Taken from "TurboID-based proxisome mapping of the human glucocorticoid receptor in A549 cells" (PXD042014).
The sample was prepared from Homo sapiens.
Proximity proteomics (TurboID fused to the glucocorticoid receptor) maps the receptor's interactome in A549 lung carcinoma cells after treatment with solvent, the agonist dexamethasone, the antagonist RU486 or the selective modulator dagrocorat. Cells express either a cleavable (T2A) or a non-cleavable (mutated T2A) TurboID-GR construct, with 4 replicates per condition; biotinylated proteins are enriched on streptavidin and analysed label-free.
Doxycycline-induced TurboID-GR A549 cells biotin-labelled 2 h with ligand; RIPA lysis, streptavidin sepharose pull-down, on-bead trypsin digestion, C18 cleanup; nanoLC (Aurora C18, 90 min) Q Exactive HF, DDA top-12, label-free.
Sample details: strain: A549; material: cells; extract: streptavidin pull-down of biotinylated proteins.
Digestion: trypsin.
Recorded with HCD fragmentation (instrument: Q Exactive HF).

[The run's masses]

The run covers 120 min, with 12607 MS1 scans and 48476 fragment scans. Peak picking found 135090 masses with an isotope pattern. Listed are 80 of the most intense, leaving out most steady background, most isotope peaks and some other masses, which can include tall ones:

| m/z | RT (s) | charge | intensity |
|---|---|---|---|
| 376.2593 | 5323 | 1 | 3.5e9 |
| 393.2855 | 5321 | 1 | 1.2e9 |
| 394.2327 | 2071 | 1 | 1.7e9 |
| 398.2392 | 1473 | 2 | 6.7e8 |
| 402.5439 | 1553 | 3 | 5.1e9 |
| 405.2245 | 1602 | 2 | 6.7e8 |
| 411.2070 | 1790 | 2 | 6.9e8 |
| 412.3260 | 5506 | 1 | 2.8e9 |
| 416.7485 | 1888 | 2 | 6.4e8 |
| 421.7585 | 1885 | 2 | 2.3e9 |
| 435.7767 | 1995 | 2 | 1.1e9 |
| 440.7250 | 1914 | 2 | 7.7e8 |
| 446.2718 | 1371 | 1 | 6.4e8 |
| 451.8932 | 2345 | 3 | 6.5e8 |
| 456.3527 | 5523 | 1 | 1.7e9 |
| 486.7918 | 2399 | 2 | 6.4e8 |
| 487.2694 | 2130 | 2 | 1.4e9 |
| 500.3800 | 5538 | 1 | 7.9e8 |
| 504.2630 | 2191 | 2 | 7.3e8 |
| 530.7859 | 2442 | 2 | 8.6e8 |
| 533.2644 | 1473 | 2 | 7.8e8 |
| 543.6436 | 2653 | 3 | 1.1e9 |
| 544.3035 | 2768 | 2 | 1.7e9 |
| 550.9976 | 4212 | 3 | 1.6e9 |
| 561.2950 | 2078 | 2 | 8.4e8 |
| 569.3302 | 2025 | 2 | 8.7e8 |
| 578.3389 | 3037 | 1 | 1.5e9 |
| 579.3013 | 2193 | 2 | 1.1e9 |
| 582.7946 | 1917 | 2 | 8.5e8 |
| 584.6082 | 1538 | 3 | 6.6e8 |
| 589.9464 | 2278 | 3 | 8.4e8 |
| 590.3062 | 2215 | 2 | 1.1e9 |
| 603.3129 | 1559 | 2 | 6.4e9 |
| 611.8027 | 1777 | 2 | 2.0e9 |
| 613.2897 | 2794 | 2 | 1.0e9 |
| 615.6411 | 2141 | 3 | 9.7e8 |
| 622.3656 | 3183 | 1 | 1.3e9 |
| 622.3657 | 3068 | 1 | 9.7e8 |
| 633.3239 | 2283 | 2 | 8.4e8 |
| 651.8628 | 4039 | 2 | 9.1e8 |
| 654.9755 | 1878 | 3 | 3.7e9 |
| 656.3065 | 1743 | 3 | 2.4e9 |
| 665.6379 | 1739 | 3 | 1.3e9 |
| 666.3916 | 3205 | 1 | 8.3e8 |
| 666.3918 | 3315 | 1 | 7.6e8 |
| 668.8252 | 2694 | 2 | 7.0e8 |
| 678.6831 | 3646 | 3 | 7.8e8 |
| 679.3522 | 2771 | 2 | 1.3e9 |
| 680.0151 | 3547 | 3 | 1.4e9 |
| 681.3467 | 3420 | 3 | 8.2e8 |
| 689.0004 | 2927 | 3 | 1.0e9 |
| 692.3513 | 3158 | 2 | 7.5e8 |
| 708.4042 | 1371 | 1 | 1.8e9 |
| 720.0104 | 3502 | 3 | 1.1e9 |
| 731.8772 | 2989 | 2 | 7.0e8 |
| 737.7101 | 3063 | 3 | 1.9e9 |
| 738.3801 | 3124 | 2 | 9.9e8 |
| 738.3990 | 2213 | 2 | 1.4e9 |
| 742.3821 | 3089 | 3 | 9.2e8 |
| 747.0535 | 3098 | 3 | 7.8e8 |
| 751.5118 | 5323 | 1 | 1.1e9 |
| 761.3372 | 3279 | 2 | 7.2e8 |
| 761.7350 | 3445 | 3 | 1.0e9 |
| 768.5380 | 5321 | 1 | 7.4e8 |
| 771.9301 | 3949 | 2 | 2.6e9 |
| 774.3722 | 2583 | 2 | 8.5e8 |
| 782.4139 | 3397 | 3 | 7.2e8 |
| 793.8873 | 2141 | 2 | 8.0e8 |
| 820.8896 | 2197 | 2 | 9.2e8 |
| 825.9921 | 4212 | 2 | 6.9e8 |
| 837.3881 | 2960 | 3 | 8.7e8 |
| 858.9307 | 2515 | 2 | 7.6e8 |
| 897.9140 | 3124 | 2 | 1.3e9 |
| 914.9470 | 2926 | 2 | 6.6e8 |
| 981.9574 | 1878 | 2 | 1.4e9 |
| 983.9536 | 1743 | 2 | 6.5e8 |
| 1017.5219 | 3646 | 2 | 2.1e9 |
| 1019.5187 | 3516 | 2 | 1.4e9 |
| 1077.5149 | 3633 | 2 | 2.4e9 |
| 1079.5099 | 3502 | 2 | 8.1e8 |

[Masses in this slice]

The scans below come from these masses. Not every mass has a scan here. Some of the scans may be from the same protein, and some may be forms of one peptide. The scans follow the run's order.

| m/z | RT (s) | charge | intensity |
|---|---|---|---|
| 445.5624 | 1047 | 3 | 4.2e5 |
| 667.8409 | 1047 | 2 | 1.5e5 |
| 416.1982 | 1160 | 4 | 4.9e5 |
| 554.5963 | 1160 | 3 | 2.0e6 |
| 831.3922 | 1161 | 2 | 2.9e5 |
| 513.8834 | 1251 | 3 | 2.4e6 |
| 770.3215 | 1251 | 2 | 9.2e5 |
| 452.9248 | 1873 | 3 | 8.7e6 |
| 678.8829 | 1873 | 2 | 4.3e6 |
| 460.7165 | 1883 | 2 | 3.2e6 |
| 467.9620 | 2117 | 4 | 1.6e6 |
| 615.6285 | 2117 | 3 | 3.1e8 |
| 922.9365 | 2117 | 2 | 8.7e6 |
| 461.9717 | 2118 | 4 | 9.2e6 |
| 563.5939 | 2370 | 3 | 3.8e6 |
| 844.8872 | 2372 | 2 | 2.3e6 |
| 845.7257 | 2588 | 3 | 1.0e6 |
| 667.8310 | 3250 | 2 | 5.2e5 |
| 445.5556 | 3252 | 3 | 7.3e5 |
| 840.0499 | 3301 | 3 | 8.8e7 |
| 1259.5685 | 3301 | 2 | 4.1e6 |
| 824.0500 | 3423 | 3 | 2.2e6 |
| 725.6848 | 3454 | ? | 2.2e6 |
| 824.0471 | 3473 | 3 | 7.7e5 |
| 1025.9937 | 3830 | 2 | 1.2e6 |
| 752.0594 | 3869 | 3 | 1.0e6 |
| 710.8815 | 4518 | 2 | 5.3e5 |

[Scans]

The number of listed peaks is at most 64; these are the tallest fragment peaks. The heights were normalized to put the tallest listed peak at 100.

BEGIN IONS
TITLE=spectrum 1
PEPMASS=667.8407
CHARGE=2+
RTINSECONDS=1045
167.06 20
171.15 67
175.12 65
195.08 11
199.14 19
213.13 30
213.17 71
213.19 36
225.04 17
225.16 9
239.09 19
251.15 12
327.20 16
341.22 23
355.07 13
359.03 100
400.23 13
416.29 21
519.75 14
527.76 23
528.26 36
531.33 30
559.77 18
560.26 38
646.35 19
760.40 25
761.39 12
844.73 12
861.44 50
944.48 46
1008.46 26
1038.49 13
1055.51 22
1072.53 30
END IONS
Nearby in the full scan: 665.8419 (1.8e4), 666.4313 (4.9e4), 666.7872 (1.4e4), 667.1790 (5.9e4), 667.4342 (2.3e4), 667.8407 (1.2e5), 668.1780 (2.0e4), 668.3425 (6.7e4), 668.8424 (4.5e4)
Assignment: VVQM(ox)TNDDIKR, firm
From: Ephrin type-A receptor 2 (EPHA2, P29317)
Peaks accounted for: 175.12 y1; 416.29 y3; 531.33 y4; 646.35 y5; 760.40 y6; 861.44 y7; 1008.46 y8; 199.14 b2; 327.20 b3; 944.48 y8-CH4SO; 1072.53 y9-CH4SO; 559.77 y9-H2O++; 560.26 y9-NH3++; 171.15 a2

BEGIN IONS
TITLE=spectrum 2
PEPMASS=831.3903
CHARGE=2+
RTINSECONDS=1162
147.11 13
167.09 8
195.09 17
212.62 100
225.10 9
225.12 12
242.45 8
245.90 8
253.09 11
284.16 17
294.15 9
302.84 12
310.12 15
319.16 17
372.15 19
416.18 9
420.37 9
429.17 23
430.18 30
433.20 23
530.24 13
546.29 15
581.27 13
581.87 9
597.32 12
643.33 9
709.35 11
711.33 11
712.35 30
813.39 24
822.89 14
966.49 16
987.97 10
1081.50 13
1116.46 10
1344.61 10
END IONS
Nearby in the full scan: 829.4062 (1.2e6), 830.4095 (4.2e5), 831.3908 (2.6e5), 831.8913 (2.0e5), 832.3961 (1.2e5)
Assignment: LQDSHDKEYINGDK, firm
From: SWI/SNF-related matrix-associated actin-dependent regulator of chromatin subfamily D member 3 (SMARCD3, Q6STE5)
Peaks accounted for: 147.11 y1; 319.16 y3; 433.20 y4; 546.29 y5; 709.35 y6; 966.49 y8; 581.27 b5; 416.18 y4-NH3; 225.12 b2-NH3; 822.89 p-NH3++

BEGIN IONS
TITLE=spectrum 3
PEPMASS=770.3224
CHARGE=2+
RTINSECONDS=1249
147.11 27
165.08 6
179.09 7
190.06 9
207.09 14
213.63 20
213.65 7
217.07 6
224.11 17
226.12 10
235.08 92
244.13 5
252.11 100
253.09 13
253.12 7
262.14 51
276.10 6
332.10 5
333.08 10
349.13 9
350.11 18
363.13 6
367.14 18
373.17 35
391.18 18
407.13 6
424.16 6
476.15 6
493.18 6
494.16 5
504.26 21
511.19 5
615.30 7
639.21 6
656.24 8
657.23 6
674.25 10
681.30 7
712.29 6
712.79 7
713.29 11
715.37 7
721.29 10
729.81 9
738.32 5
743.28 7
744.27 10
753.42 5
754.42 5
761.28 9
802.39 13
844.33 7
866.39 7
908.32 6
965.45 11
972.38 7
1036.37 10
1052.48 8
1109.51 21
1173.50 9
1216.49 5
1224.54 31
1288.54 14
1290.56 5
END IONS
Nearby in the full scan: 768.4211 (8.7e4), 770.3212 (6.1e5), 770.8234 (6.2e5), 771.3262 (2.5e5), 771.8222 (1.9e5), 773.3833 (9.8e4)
Assignment: NHDGSYSM(ox)QIEDK, firm
From: Methylcrotonoyl-CoA carboxylase subunit alpha, mitochondrial (MCCC1, Q96RQ3)
Peaks accounted for: 147.11 y1; 262.14 y2; 391.18 y3; 504.26 y4; 866.39 y7; 1173.50 y10; 1288.54 y11; 713.29 y12++; 252.11 b2; 367.14 b3; 424.16 b4; 511.19 b5; 674.25 b6; 761.28 b7; 908.32 b8; 1036.37 b9; 244.13 y2-H2O; 373.17 y3-H2O; 615.30 y5-NH3; 802.39 y7-CH4SO; 965.45 y8-CH4SO; 1109.51 y10-CH4SO; 1224.54 y11-CH4SO; 681.30 y12-CH4SO++; 235.08 b2-NH3; 349.13 b3-H2O; 350.11 b3-NH3; 407.13 b4-NH3; 493.18 b5-H2O; 494.16 b5-NH3; 656.24 b6-H2O; 657.23 b6-NH3; 743.28 b7-H2O; 972.38 b9-CH4SO; 224.11 a2; 738.32 p-CH4SO++; 253.09 int HD; 276.10 int M(ox)Q; 363.13 int SM(ox)Q

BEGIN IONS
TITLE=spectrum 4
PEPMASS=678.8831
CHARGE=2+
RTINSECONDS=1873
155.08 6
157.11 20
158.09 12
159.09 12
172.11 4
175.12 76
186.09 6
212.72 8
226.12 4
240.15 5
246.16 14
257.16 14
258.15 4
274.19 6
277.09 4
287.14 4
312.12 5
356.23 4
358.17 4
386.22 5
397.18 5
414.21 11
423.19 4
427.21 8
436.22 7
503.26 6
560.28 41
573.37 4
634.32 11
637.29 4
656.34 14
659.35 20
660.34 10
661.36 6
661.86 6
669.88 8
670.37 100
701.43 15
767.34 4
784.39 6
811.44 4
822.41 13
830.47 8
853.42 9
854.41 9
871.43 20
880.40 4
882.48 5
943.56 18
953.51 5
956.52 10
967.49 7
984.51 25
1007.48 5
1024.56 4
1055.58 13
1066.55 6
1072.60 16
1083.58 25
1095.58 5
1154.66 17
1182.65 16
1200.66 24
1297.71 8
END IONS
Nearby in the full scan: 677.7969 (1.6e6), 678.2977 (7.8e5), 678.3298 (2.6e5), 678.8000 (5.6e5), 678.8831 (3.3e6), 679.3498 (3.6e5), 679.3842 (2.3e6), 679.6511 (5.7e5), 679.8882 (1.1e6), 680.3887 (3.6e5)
Assignment: RQELEQSLVVR, firm
From: SWI/SNF-related matrix-associated actin-dependent regulator of chromatin subfamily D member 3 (SMARCD3, Q6STE5)
Peaks accounted for: 175.12 y1; 274.19 y2; 573.37 y5; 701.43 y6; 830.47 y7; 943.56 y8; 1072.60 y9; 1200.66 y10; 414.21 b3; 656.34 b5; 784.39 b6; 871.43 b7; 436.22 b7++; 984.51 b8; 1083.58 b9; 1182.65 b10; 157.11 y1-H2O; 158.09 y1-NH3; 257.16 y2-NH3; 356.23 y3-NH3; 397.18 b3-NH3; 853.42 b7-H2O; 854.41 b7-NH3; 427.21 b7-H2O++; 967.49 b8-NH3; 1066.55 b9-NH3; 386.22 a3; 956.52 a8; 1055.58 a9; 1154.66 a10; 669.88 p-H2O++; 670.37 p-NH3++

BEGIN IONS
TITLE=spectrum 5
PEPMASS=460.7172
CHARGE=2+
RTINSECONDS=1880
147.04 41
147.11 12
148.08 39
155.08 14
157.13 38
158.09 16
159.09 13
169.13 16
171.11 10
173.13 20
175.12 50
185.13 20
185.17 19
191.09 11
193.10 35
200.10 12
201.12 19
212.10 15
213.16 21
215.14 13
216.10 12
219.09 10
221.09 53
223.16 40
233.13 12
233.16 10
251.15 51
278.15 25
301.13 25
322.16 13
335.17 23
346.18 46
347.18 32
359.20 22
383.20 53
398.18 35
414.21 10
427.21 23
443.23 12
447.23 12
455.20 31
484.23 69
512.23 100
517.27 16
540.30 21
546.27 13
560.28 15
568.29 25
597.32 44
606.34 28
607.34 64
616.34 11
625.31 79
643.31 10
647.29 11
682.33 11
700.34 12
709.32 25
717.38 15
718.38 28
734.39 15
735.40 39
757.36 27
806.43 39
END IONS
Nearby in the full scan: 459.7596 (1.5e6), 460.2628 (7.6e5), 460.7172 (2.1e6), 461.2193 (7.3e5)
Assignment: YNPQENR, good
From: Kelch-like protein 20 (KLHL20, Q9Y2M5)
Peaks accounted for: 175.12 y1; 643.31 y5; 322.16 y5++; 757.36 y6; 158.09 y1-NH3; 625.31 y5-H2O

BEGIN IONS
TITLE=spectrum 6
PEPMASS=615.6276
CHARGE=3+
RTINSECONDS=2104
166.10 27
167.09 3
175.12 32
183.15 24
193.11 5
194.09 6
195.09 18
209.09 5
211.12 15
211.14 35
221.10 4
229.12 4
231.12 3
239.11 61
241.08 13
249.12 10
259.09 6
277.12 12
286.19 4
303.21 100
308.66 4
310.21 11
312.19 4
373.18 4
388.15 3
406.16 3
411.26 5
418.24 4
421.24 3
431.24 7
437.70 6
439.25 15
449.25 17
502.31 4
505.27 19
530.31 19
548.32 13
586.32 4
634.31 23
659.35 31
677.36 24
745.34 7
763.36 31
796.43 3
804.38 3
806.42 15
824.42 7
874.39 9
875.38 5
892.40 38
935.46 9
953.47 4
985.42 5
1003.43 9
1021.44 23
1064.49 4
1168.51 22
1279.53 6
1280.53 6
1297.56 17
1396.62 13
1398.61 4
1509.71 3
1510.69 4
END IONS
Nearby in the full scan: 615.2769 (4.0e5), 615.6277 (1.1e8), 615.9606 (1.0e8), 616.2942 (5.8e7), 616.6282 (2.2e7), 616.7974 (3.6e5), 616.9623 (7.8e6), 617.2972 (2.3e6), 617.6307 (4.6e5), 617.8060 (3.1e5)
Assignment: HTPLVEFEEEESDKR, firm
From: Methylcrotonoyl-CoA carboxylase subunit alpha, mitochondrial (MCCC1, Q96RQ3)
Peaks accounted for: 175.12 y1; 303.21 y2; 418.24 y3; 505.27 y4; 634.31 y5; 763.36 y6; 892.40 y7; 1021.44 y8; 1168.51 y9; 1297.56 y10; 1396.62 y11; 1509.71 y12; 239.11 b2; 449.25 b4; 548.32 b5; 677.36 b6; 824.42 b7; 953.47 b8; 286.19 y2-NH3; 308.66 y5-H2O++; 745.34 y6-H2O; 373.18 y6-H2O++; 874.39 y7-H2O; 875.38 y7-NH3; 437.70 y7-H2O++; 1003.43 y8-H2O; 1279.53 y10-H2O; 1280.53 y10-NH3; 221.10 b2-H2O; 431.24 b4-H2O; 530.31 b5-H2O; 659.35 b6-H2O; 806.42 b7-H2O; 935.46 b8-H2O; 211.12 a2; 183.15 int PL-CO; 211.14 int PL; 229.12 int VE; 241.08 int EE-H2O; 249.12 int EF-CO; 259.09 int EE; 277.12 int EF; 310.21 int PLV; 312.19 int TPL; 388.15 int EFE-H2O; 406.16 int EFE; 411.26 int TPLV; 439.25 int PLVE; 586.32 int PLVEF

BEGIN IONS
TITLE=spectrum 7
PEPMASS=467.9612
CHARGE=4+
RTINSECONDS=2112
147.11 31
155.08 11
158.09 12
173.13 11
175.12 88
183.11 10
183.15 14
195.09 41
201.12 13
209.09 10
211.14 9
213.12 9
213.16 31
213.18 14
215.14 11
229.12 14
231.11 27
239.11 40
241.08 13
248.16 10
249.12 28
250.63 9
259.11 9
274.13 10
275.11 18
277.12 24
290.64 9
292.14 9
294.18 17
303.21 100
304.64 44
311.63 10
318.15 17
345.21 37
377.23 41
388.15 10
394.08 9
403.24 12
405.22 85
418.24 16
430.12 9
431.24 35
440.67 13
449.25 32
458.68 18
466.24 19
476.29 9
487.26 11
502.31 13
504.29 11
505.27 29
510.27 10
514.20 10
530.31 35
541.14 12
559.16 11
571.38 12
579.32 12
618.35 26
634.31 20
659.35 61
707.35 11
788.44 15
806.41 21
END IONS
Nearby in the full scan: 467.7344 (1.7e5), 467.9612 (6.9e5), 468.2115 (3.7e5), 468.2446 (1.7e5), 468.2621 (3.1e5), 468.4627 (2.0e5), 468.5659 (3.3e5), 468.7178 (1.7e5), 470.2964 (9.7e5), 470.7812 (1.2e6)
Relative to scan 6, this peptide measures about 23.95 Da heavier. Shared peaks include that scan's b2, b4, y1, y2, y3, y4 and y5.
Assignment: HTPLVEFEEEESDKR plus an aluminium ion in place of three protons (+23.958 Da), site not determined, good
From: Methylcrotonoyl-CoA carboxylase subunit alpha, mitochondrial (MCCC1, Q96RQ3)
Peaks accounted for: 175.12 y1; 303.21 y2; 418.24 y3; 505.27 y4; 634.31 y5; 458.68 y7++; 239.11 b2; 449.25 b4; 158.09 y1-NH3; 487.26 y4-H2O; 514.20 y8-H2O++; 318.15 b3-H2O; 431.24 b4-H2O; 530.31 b5-H2O; 659.35 b6-H2O; 806.41 b7-H2O

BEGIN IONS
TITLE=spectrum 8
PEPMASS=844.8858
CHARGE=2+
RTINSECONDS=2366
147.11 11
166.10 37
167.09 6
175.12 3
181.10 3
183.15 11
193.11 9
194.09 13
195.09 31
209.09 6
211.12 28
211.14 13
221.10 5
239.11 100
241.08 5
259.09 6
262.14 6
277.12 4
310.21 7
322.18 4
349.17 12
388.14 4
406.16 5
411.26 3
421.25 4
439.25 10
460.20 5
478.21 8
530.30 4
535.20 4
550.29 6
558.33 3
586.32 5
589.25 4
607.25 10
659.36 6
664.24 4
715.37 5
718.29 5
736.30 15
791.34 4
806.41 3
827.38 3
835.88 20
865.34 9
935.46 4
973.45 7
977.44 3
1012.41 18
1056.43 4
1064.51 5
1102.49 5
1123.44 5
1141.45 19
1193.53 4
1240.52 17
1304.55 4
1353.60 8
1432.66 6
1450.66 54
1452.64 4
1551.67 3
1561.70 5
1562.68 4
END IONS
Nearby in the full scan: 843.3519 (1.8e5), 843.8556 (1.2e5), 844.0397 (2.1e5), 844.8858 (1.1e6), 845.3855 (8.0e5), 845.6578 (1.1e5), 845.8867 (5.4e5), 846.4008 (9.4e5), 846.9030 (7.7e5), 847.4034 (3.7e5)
Compared with scan 6, the neutral mass is about 156.10 Da lighter. The peaks in common include that scan's b2. Shifted by that mass: that scan's y2 to 147.11 (y1 here), y3 to 262.14 (y2 here), y4 to 349.17 (y3 here), y5 to 478.21 (y4 here), y6 to 607.25 (y5 here).
Assignment: HTPLVEFEEEESDK, firm
From: Methylcrotonoyl-CoA carboxylase subunit alpha, mitochondrial (MCCC1, Q96RQ3)
Peaks accounted for: 147.11 y1; 262.14 y2; 349.17 y3; 478.21 y4; 607.25 y5; 736.30 y6; 865.34 y7; 1012.41 y8; 1141.45 y9; 1240.52 y10; 1353.60 y11; 1450.66 y12; 239.11 b2; 460.20 y4-H2O; 589.25 y5-H2O; 718.29 y6-H2O; 1123.44 y9-H2O; 221.10 b2-H2O; 530.30 b5-H2O; 659.36 b6-H2O; 806.41 b7-H2O; 935.46 b8-H2O; 1064.51 b9-H2O; 211.12 a2; 835.88 p-H2O++; 183.15 int PL-CO; 211.14 int PL; 241.08 int EE-H2O; 259.09 int EE; 277.12 int EF; 310.21 int PLV; 406.16 int EFE; 411.26 int TPLV; 439.25 int PLVE; 535.20 int EFEE; 586.32 int PLVEF; 715.37 int PLVEFE

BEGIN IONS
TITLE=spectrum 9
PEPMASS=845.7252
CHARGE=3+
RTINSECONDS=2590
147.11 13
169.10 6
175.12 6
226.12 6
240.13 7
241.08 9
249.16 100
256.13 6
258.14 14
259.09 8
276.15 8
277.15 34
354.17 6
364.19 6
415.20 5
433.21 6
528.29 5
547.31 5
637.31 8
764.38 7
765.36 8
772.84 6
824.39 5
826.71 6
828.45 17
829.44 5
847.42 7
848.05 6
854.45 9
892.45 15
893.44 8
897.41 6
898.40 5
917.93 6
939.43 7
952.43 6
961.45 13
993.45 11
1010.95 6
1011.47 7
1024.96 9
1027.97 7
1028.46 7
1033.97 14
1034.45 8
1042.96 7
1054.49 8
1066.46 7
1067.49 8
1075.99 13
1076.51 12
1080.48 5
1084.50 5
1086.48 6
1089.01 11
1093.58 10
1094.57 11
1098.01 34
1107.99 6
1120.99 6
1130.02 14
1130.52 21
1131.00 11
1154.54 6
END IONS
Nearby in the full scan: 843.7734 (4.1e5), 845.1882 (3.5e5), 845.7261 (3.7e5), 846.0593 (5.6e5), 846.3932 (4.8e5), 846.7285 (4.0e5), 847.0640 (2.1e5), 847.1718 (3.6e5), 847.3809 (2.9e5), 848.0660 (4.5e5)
Assignment: YLSSVSSQETQGGPLAPM(ox)TGTIEK + a calcium ion in place of two protons (+37.947 Da) (site open), tentative
From: Methylcrotonoyl-CoA carboxylase subunit alpha, mitochondrial (MCCC1, Q96RQ3), if the peptide is right
Peaks accounted for: 147.11 y1; 276.15 y2; 547.31 y5; 892.45 y8; 993.45 y19++; 1042.96 y20++; 1086.48 y21++; 1130.02 y22++; 277.15 b2; 364.19 b3; 258.14 y2-H2O; 897.41 y17-H2O++; 961.45 y19-CH4SO++; 1033.97 y20-H2O++; 1034.45 y20-NH3++; 1098.01 y22-CH4SO++; 1120.99 y22-H2O++; 433.21 b4-H2O; 249.16 a2; 824.39 p-CH4SO+++; 169.10 int AP; 1130.52 y22++ isotope

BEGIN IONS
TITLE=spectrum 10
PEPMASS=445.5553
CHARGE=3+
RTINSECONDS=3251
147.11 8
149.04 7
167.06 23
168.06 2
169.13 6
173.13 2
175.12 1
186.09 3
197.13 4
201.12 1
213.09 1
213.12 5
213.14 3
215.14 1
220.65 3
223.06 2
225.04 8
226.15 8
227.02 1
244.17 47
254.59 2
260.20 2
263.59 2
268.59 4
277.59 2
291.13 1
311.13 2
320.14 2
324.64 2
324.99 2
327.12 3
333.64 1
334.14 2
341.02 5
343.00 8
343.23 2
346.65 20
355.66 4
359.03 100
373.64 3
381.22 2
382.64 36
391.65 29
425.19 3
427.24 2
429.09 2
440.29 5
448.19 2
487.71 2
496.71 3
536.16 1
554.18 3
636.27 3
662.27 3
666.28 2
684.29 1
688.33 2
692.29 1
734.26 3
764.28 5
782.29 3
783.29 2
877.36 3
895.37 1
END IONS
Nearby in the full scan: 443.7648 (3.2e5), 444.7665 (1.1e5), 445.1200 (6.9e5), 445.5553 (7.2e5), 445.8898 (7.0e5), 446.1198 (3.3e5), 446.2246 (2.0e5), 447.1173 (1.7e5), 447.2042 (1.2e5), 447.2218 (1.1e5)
Assignment: EGSIEIDIPVPK with a calcium ion in place of two protons (+37.947 Da); the site is not settled, good
From: Methylcrotonoyl-CoA carboxylase subunit alpha, mitochondrial (MCCC1, Q96RQ3)
Peaks accounted for: 147.11 y1; 244.17 y2; 343.23 y3; 440.29 y4; 220.65 y4++; 554.18 b5; 782.29 b7; 895.37 b8; 226.15 y2-H2O; 536.16 b5-H2O; 764.28 b7-H2O; 877.36 b8-H2O

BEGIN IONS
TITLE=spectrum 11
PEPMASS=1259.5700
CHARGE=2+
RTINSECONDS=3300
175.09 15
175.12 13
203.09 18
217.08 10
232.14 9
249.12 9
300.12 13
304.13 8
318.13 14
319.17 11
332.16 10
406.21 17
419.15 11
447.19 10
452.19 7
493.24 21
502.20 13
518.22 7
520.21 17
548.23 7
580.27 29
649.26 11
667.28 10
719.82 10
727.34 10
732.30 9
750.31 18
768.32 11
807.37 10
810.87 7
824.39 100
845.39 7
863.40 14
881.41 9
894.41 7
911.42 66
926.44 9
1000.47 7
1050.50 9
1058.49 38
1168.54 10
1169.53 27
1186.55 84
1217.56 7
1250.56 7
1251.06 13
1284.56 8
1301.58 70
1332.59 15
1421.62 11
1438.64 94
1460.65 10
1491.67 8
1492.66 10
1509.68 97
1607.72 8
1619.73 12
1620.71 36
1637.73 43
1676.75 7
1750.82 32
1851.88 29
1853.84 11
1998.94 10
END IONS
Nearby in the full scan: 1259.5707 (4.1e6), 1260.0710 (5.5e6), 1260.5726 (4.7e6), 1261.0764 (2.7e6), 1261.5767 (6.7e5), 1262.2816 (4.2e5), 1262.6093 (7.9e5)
Assignment: AMTDTFTLQAHDQFSPFSSSSGR, firm
From: Methylcrotonoyl-CoA carboxylase subunit alpha, mitochondrial (MCCC1, Q96RQ3)
Peaks accounted for: 175.12 y1; 232.14 y2; 319.17 y3; 406.21 y4; 493.24 y5; 580.27 y6; 727.34 y7; 824.39 y8; 911.42 y9; 1058.49 y10; 1186.55 y11; 1301.58 y12; 1438.64 y13; 719.82 y13++; 1509.68 y14; 1637.73 y15; 1750.82 y16; 1851.88 y17; 926.44 y17++; 1998.94 y18; 1050.50 y19++; 203.09 b2; 304.13 b3; 520.21 b5; 667.28 b6; 768.32 b7; 881.41 b8; 1217.56 b11; 1332.59 b12; 1460.65 b13; 1607.72 b14; 807.37 y8-NH3; 1168.54 y11-H2O; 1169.53 y11-NH3; 1284.56 y12-NH3; 1421.62 y13-NH3; 1491.67 y14-H2O; 1492.66 y14-NH3; 1619.73 y15-H2O; 1620.71 y15-NH3; 502.20 b5-H2O; 649.26 b6-H2O; 750.31 b7-H2O; 863.40 b8-H2O; 1676.75 b15-H2O; 175.09 a2; 1250.56 p-H2O++; 1251.06 p-NH3++; 217.08 int TD; 249.12 int TF; 300.12 int TDT-H2O; 318.13 int TDT; 332.16 int FSP; 452.19 int QAHD

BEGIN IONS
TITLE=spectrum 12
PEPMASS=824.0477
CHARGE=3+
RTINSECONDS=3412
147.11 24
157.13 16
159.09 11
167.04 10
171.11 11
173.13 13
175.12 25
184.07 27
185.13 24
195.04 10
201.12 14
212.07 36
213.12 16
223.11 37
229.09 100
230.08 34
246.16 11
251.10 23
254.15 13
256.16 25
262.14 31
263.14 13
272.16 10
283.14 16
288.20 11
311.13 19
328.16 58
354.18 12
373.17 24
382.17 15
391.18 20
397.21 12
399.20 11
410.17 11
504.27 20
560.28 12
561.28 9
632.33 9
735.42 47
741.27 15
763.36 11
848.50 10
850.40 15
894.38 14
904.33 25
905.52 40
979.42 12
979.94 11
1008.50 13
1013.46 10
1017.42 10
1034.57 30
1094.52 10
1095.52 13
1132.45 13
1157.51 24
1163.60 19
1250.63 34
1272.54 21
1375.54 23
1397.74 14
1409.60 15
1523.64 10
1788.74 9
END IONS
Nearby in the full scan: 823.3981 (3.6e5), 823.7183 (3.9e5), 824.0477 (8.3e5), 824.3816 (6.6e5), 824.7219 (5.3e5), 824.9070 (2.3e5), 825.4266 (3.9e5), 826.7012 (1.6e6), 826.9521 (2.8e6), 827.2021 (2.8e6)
Assignment: NNVAIAVTYNHDGSYSMQIEDK picked at isotope +1, fair
From: Methylcrotonoyl-CoA carboxylase subunit alpha, mitochondrial (MCCC1, Q96RQ3), if the peptide is right
Peaks accounted for: 147.11 y1; 262.14 y2; 391.18 y3; 504.27 y4; 632.33 y5; 763.36 y6; 850.40 y7; 1013.46 y8; 1157.51 y10; 1272.54 y11; 1409.60 y12; 1523.64 y13; 894.38 y15++; 979.42 y17++; 229.09 b2; 328.16 b3; 399.20 b4; 373.17 y3-H2O; 212.07 b2-NH3; 311.13 b3-NH3; 382.17 b4-NH3; 254.15 int AVT-H2O; 256.16 int AIA; 272.16 int AVT

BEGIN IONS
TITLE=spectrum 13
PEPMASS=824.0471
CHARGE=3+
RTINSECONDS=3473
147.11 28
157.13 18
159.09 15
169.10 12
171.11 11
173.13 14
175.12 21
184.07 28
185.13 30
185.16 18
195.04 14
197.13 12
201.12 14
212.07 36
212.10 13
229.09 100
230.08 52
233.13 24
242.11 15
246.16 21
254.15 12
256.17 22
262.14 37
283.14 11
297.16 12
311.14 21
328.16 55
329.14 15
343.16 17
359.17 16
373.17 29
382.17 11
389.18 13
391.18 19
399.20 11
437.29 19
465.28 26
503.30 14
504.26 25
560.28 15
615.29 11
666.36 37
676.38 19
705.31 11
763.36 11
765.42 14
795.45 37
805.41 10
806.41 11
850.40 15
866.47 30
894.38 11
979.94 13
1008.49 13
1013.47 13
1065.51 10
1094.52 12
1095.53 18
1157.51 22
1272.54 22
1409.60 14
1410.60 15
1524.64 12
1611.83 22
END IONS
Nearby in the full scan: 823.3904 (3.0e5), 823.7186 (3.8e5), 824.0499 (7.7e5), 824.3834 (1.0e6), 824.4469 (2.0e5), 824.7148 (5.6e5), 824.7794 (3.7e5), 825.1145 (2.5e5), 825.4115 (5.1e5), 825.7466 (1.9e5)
Compared with scan 3, the neutral mass is about 930.49 Da heavier. Shared peaks include scan 3's y1, y2, y3 and y4.
Assignment: NNVAIAVTYN(deam)HDGSYSMQIEDK, tentative or NNVAIAVTYNHDGSYSMQIEDK picked at isotope +1, speculative
From: Methylcrotonoyl-CoA carboxylase subunit alpha, mitochondrial (MCCC1, Q96RQ3)
Peaks accounted for under the best match: 147.11 y1; 262.14 y2; 391.18 y3; 504.26 y4; 763.36 y6; 850.40 y7; 1013.47 y8; 1157.51 y10; 1272.54 y11; 1409.60 y12; 705.31 y12++; 1524.64 y13; 979.94 y17++; 229.09 b2; 328.16 b3; 399.20 b4; 373.17 y3-H2O; 615.29 y5-NH3; 212.07 b2-NH3; 311.14 b3-NH3; 382.17 b4-NH3; 765.42 b8-H2O; 157.13 int AI-CO; 171.11 int VA; 173.13 int VT-CO; 185.13 int AI; 201.12 int VT; 256.17 int AIA; 1410.60 y12 isotope

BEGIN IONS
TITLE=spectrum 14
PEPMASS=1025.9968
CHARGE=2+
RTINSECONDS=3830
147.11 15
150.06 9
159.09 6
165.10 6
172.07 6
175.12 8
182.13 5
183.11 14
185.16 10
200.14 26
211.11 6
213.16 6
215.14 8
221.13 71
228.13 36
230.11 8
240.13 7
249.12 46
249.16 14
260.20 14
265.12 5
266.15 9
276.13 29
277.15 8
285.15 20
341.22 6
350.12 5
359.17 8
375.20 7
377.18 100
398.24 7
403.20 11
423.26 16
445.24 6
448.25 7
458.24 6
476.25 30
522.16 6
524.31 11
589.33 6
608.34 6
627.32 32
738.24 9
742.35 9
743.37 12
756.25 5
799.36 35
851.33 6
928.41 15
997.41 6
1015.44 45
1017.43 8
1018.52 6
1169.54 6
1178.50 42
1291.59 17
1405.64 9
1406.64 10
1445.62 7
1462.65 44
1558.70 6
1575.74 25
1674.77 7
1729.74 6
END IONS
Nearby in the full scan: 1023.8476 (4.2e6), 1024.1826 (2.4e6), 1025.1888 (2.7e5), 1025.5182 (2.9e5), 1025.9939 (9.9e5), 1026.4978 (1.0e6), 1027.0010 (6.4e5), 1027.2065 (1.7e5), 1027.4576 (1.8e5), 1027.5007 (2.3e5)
Assignment: TFQVLGNLYSEGDCTYLK, firm
From: Methylcrotonoyl-CoA carboxylase subunit alpha, mitochondrial (MCCC1, Q96RQ3)
Peaks accounted for: 147.11 y1; 260.20 y2; 423.26 y3; 524.31 y4; 627.32 y5; 742.35 y6; 799.36 y7; 928.41 y8; 1015.44 y9; 1178.50 y10; 1291.59 y11; 1405.64 y12; 1462.65 y13; 1575.74 y14; 249.12 b2; 377.18 b3; 476.25 b4; 589.33 b5; 1445.62 y13-NH3; 1558.70 y14-NH3; 359.17 b3-H2O; 458.24 b4-H2O; 743.37 b7-NH3; 221.13 a2; 448.25 a4; 172.07 int GN; 185.16 int VL-CO; 200.14 int QV-CO; 213.16 int VL; 228.13 int QV; 249.16 int LY-CO; 265.12 int TY; 276.13 int FQ; 277.15 int LY; 285.15 int LGN; 341.22 int QVL; 375.20 int FQV; 398.24 int QVLG; 1406.64 y12 isotope

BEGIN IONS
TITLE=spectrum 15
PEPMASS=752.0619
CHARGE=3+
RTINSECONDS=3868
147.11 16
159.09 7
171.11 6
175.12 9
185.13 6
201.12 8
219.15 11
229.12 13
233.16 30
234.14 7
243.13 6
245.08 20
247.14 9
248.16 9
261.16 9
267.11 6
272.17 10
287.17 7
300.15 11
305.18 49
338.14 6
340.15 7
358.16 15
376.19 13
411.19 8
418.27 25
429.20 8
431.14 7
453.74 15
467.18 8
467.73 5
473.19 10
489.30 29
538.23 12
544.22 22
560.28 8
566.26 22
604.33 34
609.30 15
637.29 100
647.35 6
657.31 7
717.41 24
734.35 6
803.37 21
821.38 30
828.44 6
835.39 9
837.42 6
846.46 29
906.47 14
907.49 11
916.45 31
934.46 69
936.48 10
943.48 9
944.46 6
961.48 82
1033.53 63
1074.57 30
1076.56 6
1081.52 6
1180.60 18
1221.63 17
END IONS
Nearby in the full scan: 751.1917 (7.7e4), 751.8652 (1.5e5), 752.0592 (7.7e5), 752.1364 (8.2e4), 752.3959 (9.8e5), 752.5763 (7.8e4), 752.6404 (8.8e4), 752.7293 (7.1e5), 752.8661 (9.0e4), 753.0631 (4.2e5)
Assignment: VAEEHAPSIVFIDEIDAIGTK, firm
From: 26S proteasome regulatory subunit 4 (PSMC1, P62191)
Peaks accounted for: 147.11 y1; 248.16 y2; 305.18 y3; 418.27 y4; 489.30 y5; 604.33 y6; 717.41 y7; 846.46 y8; 961.48 y9; 1074.57 y10; 1221.63 y11; 171.11 b2; 300.15 b3; 429.20 b4; 566.26 b5; 637.29 b6; 734.35 b7; 821.38 b8; 411.19 b8++; 934.46 b9; 467.73 b9++; 1033.53 b10; 1180.60 b11; 647.35 b12++; 287.17 y3-H2O; 201.12 y4-NH3++; 943.48 y9-H2O; 944.46 y9-NH3; 803.37 b8-H2O; 916.45 b9-H2O; 609.30 a6; 906.47 a9; 185.13 int AI; 219.15 int VF-CO; 229.12 int ID; 233.16 int FI-CO; 243.13 int EI; 245.08 int DE; 247.14 int VF; 261.16 int FI; 267.11 int EH; 338.14 int EHA; 340.15 int IDE-H2O; 358.16 int IDE; 376.19 int FID; 473.19 int DEID

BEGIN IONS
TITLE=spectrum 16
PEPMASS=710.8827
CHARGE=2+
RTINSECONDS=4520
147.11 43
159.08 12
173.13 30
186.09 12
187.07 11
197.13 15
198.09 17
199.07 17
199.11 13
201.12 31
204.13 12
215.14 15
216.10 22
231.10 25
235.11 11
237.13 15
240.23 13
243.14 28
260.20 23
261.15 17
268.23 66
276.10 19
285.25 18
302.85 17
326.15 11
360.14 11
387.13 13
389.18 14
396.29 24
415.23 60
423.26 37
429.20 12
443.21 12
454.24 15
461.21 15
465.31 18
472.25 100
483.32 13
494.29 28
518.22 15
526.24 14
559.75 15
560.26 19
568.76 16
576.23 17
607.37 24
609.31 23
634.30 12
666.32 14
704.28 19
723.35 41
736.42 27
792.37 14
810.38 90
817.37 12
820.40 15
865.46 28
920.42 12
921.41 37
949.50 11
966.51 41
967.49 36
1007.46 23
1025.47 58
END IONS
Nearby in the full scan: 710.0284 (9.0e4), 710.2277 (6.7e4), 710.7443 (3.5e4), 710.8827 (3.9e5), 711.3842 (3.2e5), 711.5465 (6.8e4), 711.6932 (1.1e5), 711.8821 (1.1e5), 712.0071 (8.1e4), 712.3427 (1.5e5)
Assignment: (myr)-GQSQSGGHGPGGGK, good
From: 26S proteasome regulatory subunit 4 (PSMC1, P62191)
Peaks accounted for: 147.11 y1; 204.13 y2; 261.15 y3; 415.23 y5; 472.25 y6; 609.31 y7; 723.35 y9; 810.38 y10; 1025.47 y12; 268.23 b1; 396.29 b2; 483.32 b3; 949.50 b8; 792.37 y10-H2O; 920.42 y11-H2O; 921.41 y11-NH3; 461.21 y11-NH3++; 1007.46 y12-H2O; 568.76 y13-NH3++; 465.31 b3-H2O; 240.23 a1; 198.09 int QS-H2O; 216.10 int QS

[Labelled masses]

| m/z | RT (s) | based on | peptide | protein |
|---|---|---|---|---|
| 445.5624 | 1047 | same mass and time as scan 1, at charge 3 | VVQM(ox)TNDDIKR | EPHA2 |
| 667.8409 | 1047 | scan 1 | VVQM(ox)TNDDIKR | EPHA2 |
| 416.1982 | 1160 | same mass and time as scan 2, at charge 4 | LQDSHDKEYINGDK | SMARCD3 |
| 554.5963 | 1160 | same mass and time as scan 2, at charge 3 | LQDSHDKEYINGDK | SMARCD3 |
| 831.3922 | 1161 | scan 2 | LQDSHDKEYINGDK | SMARCD3 |
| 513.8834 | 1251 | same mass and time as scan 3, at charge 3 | NHDGSYSM(ox)QIEDK | MCCC1 |
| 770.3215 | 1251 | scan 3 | NHDGSYSM(ox)QIEDK | MCCC1 |
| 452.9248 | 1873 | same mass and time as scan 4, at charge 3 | RQELEQSLVVR | SMARCD3 |
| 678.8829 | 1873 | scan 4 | RQELEQSLVVR | SMARCD3 |
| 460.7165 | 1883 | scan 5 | YNPQENR | KLHL20 |
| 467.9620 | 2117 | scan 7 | HTPLVEFEEEESDKR + an aluminium ion in place of three protons (+23.958 Da) (site open) | MCCC1 |
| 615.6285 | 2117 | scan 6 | HTPLVEFEEEESDKR | MCCC1 |
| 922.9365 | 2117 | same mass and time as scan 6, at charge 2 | HTPLVEFEEEESDKR | MCCC1 |
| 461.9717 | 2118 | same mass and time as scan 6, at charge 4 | HTPLVEFEEEESDKR | MCCC1 |
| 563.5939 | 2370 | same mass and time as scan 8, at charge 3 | HTPLVEFEEEESDK | MCCC1 |
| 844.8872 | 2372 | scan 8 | HTPLVEFEEEESDK | MCCC1 |
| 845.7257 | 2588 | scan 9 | YLSSVSSQETQGGPLAPM(ox)TGTIEK and a calcium ion in place of two protons (+37.947 Da), position not fixed by the fragments (only a guess) | MCCC1, if the peptide is right |
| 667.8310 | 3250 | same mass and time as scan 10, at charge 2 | EGSIEIDIPVPK and a calcium ion in place of two protons (+37.947 Da), position not fixed by the fragments | MCCC1 |
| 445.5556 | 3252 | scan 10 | EGSIEIDIPVPK with a calcium ion in place of two protons (+37.947 Da) (unlocalised) | MCCC1 |
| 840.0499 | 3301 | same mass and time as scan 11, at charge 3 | AMTDTFTLQAHDQFSPFSSSSGR | MCCC1 |
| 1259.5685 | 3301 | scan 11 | AMTDTFTLQAHDQFSPFSSSSGR | MCCC1 |
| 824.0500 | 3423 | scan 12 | NNVAIAVTYNHDGSYSMQIEDK picked at isotope +1 (uncertain) | MCCC1, if the peptide is right |
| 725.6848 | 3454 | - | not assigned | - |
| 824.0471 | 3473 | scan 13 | NNVAIAVTYN(deam)HDGSYSMQIEDK (modification uncertain) | MCCC1 |
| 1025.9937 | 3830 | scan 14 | TFQVLGNLYSEGDCTYLK | MCCC1 |
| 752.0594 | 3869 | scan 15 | VAEEHAPSIVFIDEIDAIGTK | PSMC1 |
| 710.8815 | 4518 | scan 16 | (myr)-GQSQSGGHGPGGGK | PSMC1 |

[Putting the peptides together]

- Scans 2 and 4: 2 peptides of SWI/SNF-related matrix-associated actin-dependent regulator of chromatin subfamily D member 3 (SMARCD3, Q6STE5). These scans cover residues 296-309 and 471-481 of its 483 residues.
- Scans 3, 6, 7, 8, 10, 11, 13 and 14: 7 peptides of Methylcrotonoyl-CoA carboxylase subunit alpha, mitochondrial (MCCC1, Q96RQ3). These scans cover residues 521-543, 560-599, 624-635 and 708-722 of its 725 residues. Scans 9 and 12 may belong here too.
- Scans 15 and 16: 2 peptides of 26S proteasome regulatory subunit 4 (PSMC1, P62191). These scans cover residues 2-15 and 273-293 of its 440 residues.